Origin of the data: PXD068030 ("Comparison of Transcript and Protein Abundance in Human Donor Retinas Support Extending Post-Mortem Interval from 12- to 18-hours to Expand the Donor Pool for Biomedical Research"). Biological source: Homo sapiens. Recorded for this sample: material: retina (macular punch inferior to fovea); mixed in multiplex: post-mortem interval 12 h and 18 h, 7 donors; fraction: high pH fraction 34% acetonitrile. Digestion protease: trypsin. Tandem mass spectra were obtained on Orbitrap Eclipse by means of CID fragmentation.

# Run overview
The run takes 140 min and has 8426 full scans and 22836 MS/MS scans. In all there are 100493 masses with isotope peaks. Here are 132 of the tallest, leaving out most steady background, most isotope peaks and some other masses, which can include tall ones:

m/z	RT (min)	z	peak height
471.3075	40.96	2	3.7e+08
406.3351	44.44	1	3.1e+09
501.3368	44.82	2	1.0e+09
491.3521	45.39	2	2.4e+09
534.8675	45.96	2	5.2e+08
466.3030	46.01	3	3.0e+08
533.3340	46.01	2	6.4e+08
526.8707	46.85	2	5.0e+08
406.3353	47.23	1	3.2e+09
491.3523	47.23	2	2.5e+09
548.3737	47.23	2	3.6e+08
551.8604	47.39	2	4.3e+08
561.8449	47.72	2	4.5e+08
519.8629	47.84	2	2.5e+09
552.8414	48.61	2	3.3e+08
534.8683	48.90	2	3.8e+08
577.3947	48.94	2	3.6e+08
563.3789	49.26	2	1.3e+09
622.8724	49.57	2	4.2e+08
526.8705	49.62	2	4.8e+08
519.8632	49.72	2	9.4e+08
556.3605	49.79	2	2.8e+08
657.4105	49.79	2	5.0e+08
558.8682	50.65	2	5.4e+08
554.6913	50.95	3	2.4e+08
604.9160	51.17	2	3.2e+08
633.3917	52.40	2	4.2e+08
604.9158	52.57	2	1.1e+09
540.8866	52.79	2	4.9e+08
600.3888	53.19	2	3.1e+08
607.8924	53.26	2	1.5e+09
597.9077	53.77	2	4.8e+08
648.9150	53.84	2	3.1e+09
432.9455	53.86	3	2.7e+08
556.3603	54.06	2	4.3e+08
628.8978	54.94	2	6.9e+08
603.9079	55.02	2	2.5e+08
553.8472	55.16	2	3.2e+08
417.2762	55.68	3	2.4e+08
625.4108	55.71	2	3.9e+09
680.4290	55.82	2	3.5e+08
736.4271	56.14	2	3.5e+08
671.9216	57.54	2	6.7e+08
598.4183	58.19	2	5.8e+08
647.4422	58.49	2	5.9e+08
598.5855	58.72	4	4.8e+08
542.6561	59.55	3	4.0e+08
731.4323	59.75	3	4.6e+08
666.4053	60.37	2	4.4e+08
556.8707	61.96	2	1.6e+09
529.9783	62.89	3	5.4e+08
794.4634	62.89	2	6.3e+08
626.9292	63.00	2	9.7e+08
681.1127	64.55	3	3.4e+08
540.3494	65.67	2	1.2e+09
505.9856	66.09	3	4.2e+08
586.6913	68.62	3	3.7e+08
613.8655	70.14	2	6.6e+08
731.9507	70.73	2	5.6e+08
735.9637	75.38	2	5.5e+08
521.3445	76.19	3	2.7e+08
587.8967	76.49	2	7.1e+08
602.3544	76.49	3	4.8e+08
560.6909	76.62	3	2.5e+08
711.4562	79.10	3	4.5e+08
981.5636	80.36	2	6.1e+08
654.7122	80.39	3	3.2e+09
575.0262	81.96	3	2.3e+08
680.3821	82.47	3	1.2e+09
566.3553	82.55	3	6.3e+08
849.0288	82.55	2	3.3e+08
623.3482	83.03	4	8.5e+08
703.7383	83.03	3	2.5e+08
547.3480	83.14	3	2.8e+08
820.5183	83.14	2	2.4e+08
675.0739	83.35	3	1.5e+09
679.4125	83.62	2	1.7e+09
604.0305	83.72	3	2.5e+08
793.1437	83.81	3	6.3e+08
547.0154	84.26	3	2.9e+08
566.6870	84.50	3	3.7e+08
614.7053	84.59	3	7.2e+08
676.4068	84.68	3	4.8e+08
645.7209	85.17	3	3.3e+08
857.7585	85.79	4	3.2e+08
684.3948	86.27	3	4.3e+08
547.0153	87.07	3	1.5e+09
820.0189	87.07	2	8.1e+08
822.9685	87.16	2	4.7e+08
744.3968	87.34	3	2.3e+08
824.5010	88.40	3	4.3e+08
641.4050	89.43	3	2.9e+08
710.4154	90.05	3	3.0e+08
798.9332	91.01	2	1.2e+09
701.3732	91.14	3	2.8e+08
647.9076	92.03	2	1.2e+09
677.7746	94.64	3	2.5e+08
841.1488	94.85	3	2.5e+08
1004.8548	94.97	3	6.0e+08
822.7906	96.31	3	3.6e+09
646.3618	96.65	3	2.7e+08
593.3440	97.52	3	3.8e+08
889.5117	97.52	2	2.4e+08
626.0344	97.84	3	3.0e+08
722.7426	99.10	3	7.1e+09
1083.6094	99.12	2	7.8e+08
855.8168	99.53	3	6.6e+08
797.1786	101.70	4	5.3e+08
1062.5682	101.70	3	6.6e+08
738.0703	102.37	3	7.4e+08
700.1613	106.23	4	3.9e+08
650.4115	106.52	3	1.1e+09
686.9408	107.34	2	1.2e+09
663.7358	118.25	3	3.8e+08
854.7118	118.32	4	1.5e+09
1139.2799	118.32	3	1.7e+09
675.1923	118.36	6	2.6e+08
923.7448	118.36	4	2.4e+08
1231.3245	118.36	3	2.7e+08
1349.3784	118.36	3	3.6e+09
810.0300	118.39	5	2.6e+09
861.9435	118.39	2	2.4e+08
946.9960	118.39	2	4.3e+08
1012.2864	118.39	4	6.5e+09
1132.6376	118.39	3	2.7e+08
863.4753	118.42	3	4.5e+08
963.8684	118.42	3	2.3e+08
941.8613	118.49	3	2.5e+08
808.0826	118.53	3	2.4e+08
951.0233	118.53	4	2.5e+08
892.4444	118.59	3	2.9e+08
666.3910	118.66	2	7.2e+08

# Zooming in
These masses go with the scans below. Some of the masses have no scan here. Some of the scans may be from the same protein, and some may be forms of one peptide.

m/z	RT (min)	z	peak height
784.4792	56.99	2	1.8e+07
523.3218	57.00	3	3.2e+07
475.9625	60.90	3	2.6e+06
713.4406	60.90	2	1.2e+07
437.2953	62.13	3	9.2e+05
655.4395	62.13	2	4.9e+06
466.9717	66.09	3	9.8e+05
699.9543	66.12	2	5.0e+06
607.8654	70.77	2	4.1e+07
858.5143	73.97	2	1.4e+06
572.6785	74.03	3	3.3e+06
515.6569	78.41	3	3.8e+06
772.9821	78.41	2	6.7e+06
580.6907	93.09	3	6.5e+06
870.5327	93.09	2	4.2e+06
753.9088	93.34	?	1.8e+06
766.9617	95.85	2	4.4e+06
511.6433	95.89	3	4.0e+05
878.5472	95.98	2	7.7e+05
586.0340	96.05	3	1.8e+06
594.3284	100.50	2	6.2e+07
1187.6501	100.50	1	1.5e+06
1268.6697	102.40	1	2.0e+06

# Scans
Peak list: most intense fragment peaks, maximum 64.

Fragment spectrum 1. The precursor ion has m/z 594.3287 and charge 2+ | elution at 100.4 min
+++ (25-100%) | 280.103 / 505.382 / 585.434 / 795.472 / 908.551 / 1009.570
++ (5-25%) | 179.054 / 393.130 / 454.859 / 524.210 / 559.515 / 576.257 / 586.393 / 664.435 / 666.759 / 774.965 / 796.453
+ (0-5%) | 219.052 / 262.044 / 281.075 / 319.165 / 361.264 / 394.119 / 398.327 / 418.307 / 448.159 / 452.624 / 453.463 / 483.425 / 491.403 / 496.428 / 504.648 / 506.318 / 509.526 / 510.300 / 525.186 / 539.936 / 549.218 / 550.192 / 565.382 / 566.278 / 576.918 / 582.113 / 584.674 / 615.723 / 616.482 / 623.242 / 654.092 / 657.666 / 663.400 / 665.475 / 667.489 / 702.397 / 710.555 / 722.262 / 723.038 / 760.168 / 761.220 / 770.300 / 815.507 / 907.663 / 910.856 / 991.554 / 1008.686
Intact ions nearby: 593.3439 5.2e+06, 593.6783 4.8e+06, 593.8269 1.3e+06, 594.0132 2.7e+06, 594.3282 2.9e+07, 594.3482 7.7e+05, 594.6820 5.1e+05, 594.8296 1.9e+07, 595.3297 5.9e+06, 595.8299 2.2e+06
Ranking:
1) [TMTpro]-LFVMLTC[Carbamidomethyl]: 98%
Source protein: Arrestin-C (ARR3, P36575)
Labelled peaks: {"y1": 179.054, "y2": 280.103, "y4": 524.210, "b1": 418.307, "b2": 565.382, "b3": 664.435, "b4": 795.472, "b5": 908.551, "b6": 1009.570}

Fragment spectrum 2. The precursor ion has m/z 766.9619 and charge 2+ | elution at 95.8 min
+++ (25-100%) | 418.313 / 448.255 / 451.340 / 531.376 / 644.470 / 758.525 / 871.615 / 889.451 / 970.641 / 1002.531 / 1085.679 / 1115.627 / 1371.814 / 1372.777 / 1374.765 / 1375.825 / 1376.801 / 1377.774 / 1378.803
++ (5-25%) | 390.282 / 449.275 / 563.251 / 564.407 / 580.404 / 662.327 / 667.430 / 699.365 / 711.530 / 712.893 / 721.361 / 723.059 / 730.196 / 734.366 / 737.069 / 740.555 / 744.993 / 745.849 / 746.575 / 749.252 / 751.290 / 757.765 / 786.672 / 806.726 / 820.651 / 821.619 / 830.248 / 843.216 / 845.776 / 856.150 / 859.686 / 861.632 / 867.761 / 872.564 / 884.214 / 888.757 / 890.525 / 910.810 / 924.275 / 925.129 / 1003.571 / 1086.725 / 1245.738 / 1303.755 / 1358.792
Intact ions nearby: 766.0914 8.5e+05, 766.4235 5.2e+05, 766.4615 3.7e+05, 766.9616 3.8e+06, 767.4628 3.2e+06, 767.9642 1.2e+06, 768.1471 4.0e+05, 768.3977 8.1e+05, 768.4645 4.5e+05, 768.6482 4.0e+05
Ranking:
1) [TMTpro]-LLLNLVDC[Carbamidomethyl]IR: 99%
Source protein: Transformation/transcription domain-associated protein (TRRAP, Q9Y4A5)
Labelled peaks: {"y4": 563.251, "y5": 662.327, "y7": 889.451, "y8": 1002.531, "y9": 1115.627, "b1": 418.313, "b2": 531.376, "b3": 644.470, "b4": 758.525, "b5": 871.615, "b6": 970.641, "b7": 1085.679, "b8": 1245.738, "b9": 1358.792}

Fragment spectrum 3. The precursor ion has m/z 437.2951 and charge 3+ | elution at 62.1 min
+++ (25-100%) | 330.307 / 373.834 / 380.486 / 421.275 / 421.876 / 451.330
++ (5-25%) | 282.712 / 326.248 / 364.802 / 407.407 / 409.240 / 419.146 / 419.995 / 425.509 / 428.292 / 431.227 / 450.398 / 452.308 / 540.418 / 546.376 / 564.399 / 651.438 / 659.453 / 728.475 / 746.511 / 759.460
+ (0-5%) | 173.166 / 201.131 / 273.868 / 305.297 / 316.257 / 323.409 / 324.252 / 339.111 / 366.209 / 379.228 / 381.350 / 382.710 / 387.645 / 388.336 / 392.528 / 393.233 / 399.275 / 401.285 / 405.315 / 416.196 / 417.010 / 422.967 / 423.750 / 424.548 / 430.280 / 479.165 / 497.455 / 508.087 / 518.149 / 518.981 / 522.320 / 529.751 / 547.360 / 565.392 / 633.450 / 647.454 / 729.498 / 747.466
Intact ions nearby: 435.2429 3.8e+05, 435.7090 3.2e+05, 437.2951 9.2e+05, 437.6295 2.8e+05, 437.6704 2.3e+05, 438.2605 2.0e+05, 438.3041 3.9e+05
Ranking:
1) [TMTpro]-LAGLSLK[TMTpro]: 98%
Source protein: Dynactin subunit 4 (DCTN4, Q9UJW0) (or a close relative)
Labelled peaks: {"y1": 451.330, "y2": 564.399, "y2^2": 282.712, "y3": 651.438, "b3": 546.376, "b4": 659.453, "y2-NH3": 547.360, "y3-H2O": 633.450, "y4-H2O": 746.511, "b5-H2O": 728.475}

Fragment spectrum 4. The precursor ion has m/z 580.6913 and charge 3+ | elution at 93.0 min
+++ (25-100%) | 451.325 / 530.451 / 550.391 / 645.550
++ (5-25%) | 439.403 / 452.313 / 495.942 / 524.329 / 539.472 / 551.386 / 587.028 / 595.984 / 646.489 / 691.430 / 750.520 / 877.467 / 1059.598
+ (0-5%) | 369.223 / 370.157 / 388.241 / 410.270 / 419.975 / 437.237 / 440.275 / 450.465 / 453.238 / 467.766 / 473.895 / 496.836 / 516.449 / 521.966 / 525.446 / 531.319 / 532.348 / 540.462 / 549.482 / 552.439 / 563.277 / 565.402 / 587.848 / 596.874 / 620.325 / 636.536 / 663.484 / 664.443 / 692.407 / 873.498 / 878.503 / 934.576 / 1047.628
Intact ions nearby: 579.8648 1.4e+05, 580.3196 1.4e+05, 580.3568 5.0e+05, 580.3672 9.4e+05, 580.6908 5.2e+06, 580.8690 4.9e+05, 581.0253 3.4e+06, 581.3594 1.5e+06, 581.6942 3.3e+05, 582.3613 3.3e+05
Ranking:
1) [TMTpro]-DSLAWLSLVK[TMTpro]: 99%
Source protein: Deoxyribose-phosphate aldolase (DERA, Q9Y315)
Labelled peaks: {"y1": 451.325, "y2": 550.391, "y3": 663.484, "y4": 750.520, "b5": 877.467, "b7-H2O": 1059.598, "y2 M+1": 551.386}

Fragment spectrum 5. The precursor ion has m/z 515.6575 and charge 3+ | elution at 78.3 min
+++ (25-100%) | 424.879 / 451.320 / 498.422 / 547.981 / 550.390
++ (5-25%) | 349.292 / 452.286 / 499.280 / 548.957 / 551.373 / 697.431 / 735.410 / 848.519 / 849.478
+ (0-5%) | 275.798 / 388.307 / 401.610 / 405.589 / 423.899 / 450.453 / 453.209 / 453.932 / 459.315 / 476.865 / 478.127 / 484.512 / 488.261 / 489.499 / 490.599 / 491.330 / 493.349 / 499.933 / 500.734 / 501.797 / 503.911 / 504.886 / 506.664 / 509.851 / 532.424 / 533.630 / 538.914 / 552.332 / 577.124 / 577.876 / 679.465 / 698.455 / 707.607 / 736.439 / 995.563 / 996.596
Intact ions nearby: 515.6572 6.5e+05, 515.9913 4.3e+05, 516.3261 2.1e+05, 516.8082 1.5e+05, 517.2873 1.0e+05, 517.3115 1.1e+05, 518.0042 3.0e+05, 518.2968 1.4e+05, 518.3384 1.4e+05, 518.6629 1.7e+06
Ranking:
1) [TMTpro]-SLTELFVK[TMTpro]: 99%
Source protein: CCA tRNA nucleotidyltransferase 1, mitochondrial (TRNT1, Q96Q11)
Labelled peaks: {"y1": 451.320, "y2": 550.390, "y3": 697.431, "b4": 735.410, "b5": 848.519, "b6": 995.563}

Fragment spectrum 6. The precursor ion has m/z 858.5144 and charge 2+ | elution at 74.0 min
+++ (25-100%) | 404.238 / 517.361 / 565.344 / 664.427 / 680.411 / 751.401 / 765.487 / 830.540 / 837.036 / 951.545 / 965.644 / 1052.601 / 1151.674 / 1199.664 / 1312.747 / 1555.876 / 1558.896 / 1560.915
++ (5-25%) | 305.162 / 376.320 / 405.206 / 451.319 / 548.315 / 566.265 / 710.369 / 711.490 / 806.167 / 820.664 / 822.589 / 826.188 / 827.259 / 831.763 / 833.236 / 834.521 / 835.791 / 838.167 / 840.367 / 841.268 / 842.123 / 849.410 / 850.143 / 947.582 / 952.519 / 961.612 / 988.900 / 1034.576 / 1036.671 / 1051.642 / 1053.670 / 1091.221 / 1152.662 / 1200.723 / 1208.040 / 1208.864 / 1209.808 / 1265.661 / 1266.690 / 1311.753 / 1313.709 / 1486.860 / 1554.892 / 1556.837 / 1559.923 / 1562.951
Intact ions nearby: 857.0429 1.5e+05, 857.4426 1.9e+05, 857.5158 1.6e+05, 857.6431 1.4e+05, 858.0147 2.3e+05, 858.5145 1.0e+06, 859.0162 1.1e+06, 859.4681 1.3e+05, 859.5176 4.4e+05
Ranking:
1) [TMTpro]-VLFTSLADNK[TMTpro]: 99%
Source protein: Nesprin-1 (SYNE1, Q8NF91)
Labelled peaks: {"y1": 451.319, "y2": 565.344, "y3": 680.411, "y4": 751.401, "y6": 951.545, "y7": 1052.601, "y8": 1199.664, "y9": 1312.747, "b2": 517.361, "b3": 664.427, "b4": 765.487, "b7": 1036.671, "b8": 1151.674, "b9": 1265.661, "y2-NH3": 548.315, "y7-H2O": 1034.576, "b5-H2O": 834.521, "b6-H2O": 947.582, "b8 M+1": 1152.662}

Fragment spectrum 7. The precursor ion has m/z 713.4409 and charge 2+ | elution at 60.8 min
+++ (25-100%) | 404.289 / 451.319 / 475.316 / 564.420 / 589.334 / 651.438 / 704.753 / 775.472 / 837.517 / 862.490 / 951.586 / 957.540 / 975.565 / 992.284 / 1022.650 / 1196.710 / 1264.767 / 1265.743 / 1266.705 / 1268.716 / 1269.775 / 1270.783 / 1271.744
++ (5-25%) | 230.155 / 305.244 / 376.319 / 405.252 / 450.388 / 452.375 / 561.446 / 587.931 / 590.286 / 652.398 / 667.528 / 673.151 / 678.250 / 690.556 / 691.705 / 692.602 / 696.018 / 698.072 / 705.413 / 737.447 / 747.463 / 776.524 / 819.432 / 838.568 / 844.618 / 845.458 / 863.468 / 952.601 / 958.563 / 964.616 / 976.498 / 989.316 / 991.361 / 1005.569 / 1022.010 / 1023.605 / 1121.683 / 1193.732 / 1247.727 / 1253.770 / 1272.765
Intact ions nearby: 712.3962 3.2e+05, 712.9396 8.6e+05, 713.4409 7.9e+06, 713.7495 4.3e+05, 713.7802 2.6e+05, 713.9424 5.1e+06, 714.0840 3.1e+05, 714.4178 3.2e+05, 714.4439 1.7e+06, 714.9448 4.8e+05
Ranking:
1) [TMTpro]-VANWSIK[TMTpro]: 99%
Source protein: Retinal-specific phospholipid-transporting ATPase ABCA4 (ABCA4, P78363)
Labelled peaks: {"y1": 451.319, "y2": 564.420, "y3": 651.438, "y4": 837.517, "y5": 951.586, "b1": 404.289, "b2": 475.316, "b4": 775.472, "b5": 862.490, "b6": 975.565, "y6-NH3": 1005.569, "b5-NH3": 845.458, "b6-H2O": 957.540, "b6-NH3": 958.563, "a4": 747.463, "y5 M+1": 952.601}

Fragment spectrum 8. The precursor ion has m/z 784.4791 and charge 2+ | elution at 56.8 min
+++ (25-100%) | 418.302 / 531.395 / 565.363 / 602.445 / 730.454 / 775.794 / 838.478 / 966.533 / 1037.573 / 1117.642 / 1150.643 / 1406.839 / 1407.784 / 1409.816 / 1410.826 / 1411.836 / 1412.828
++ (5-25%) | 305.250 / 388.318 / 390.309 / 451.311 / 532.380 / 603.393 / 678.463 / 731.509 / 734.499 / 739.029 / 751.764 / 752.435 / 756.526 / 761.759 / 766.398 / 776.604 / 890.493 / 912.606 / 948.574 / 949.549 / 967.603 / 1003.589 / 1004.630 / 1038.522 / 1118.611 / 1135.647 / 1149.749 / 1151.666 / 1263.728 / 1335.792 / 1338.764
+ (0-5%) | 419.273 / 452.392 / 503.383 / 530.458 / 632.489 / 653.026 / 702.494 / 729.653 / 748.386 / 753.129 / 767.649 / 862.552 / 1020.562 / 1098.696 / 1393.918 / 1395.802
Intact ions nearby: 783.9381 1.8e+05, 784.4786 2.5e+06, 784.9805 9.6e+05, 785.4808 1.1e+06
Ranking:
1) [TMTpro]-IIAQC[Carbamidomethyl]LNK[TMTpro]: 99%
Source protein: NADH dehydrogenase [ubiquinone] iron-sulfur protein 2, mitochondrial (NDUFS2, O75306)
Labelled peaks: {"y1": 451.311, "y2": 565.363, "y3": 678.463, "y4": 838.478, "y5": 966.533, "y6": 1037.573, "y7": 1150.643, "b1": 418.302, "b2": 531.395, "b4": 730.454, "b5": 890.493, "b6": 1003.589, "b7": 1117.642, "y6-NH3": 1020.562, "a1": 390.309, "a2": 503.383}

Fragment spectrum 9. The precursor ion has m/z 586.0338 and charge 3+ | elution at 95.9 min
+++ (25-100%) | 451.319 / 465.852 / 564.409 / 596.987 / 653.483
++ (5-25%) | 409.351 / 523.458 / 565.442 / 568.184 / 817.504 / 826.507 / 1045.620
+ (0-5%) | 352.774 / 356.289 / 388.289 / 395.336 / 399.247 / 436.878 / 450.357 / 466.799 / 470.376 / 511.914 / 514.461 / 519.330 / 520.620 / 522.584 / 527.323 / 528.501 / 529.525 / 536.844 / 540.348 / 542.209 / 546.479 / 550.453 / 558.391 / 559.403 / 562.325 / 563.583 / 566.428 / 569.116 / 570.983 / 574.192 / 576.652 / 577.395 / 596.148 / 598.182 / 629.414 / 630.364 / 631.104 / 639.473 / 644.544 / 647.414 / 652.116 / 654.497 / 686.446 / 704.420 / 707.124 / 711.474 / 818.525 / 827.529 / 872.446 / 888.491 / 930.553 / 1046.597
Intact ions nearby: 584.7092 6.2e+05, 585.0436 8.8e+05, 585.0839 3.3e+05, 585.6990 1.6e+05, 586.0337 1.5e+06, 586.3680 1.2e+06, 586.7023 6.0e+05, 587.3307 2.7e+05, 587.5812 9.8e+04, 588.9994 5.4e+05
Ranking:
1) [TMTpro]-TIQGLIDFIK[TMTpro]: 99%
Source protein: Ubiquitin-like protein ATG12 (ATG12, O94817)
Labelled peaks: {"y1": 451.319, "y2": 564.409, "y3": 711.474, "y4": 826.507, "b2": 519.330, "b3": 647.414, "b4": 704.420, "b5": 817.504, "b7": 1045.620, "b3-H2O": 629.414, "b3-NH3": 630.364}

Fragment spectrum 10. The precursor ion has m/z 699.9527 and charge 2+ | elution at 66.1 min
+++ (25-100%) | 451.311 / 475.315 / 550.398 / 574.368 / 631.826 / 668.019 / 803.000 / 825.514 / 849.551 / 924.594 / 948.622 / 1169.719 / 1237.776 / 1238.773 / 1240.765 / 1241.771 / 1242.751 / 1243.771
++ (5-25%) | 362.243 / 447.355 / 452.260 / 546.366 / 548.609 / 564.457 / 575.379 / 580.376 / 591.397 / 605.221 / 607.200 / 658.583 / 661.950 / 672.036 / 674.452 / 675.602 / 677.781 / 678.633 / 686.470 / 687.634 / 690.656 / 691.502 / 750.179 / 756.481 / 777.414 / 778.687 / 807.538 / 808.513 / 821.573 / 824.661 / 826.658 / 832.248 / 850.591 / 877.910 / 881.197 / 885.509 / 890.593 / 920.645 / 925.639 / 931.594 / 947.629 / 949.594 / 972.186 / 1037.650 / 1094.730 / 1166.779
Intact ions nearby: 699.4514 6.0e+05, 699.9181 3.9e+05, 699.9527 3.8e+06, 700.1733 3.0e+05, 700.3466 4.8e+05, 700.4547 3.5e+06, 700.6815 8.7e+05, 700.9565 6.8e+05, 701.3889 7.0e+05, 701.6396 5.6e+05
Ranking:
1) [TMTpro]-GLVQFVK[TMTpro]: 99%
Source protein: Leucine-rich repeat, immunoglobulin-like domain and transmembrane domain-containing protein 2 (LRIT2, A6NDA9)
Labelled peaks: {"y1": 451.311, "y2": 550.398, "y4": 825.514, "y5": 924.594, "y6": 1037.650, "b1": 362.243, "b2": 475.315, "b3": 574.368, "y4-NH3": 808.513, "b6-NH3": 931.594, "b3 M+1": 575.379}

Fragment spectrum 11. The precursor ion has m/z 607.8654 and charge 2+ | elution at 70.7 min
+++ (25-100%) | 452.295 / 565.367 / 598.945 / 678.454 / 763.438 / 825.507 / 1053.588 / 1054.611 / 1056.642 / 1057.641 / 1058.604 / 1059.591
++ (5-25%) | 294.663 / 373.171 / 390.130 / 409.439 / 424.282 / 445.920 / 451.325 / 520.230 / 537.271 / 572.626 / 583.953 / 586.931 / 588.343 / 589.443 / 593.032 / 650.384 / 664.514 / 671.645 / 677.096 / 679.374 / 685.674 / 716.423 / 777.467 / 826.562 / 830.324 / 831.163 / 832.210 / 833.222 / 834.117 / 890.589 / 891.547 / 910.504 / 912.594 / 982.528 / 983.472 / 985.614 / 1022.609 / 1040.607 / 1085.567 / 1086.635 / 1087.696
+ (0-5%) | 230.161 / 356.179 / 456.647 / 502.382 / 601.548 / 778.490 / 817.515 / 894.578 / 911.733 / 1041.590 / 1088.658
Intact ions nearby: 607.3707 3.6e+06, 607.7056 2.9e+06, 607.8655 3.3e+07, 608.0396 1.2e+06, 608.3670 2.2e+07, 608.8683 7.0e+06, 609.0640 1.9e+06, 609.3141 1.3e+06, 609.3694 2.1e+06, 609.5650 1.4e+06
Ranking:
1) [TMTpro]-FIIFSQR: 99%
Source protein: Retinal-specific phospholipid-transporting ATPase ABCA4 (ABCA4, P78363)
Labelled peaks: {"y4": 537.271, "y5": 650.384, "y6": 763.438, "b1": 452.295, "b2": 565.367, "b3": 678.454, "b4": 825.507, "b6": 1040.607, "y3-NH3": 373.171, "b6-H2O": 1022.609, "a1": 424.282}

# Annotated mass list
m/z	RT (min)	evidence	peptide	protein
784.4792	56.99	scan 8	[TMTpro]-IIAQC[Carbamidomethyl]LNK[TMTpro]	NDUFS2
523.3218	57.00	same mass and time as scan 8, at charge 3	[TMTpro]-IIAQC[Carbamidomethyl]LNK[TMTpro]	NDUFS2
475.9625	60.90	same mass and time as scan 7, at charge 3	[TMTpro]-VANWSIK[TMTpro]	ABCA4
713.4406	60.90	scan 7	[TMTpro]-VANWSIK[TMTpro]	ABCA4
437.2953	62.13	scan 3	[TMTpro]-LAGLSLK[TMTpro]	DCTN4 (or a close relative)
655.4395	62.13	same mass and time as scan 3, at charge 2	[TMTpro]-LAGLSLK[TMTpro]	DCTN4 (or a close relative)
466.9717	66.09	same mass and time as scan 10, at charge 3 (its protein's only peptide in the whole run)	[TMTpro]-GLVQFVK[TMTpro]	LRIT2 (rests on one peptide)
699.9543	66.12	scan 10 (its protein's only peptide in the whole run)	[TMTpro]-GLVQFVK[TMTpro]	LRIT2 (rests on one peptide)
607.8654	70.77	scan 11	[TMTpro]-FIIFSQR	ABCA4
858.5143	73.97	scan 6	[TMTpro]-VLFTSLADNK[TMTpro]	SYNE1
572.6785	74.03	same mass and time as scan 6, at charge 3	[TMTpro]-VLFTSLADNK[TMTpro]	SYNE1
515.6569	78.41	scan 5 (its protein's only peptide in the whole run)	[TMTpro]-SLTELFVK[TMTpro]	TRNT1 (rests on one peptide)
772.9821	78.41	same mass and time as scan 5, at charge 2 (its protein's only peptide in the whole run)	[TMTpro]-SLTELFVK[TMTpro]	TRNT1 (rests on one peptide)
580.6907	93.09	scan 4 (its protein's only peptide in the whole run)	[TMTpro]-DSLAWLSLVK[TMTpro]	DERA (rests on one peptide)
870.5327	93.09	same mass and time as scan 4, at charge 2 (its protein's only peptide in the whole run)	[TMTpro]-DSLAWLSLVK[TMTpro]	DERA (rests on one peptide)
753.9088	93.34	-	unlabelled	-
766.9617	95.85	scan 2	[TMTpro]-LLLNLVDC[Carbamidomethyl]IR	TRRAP
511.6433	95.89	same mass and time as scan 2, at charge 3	[TMTpro]-LLLNLVDC[Carbamidomethyl]IR	TRRAP
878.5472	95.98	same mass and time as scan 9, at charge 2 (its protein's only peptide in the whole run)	[TMTpro]-TIQGLIDFIK[TMTpro]	ATG12 (rests on one peptide)
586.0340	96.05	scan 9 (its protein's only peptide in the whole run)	[TMTpro]-TIQGLIDFIK[TMTpro]	ATG12 (rests on one peptide)
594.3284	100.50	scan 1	[TMTpro]-LFVMLTC[Carbamidomethyl]	ARR3
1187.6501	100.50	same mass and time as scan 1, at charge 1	[TMTpro]-LFVMLTC[Carbamidomethyl]	ARR3
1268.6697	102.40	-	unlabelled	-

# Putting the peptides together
- Scans 7 and 11: 2 peptides of Retinal-specific phospholipid-transporting ATPase ABCA4 (ABCA4, P78363). These scans cover residues 213-219 and 2050-2056 of its 2273 residues.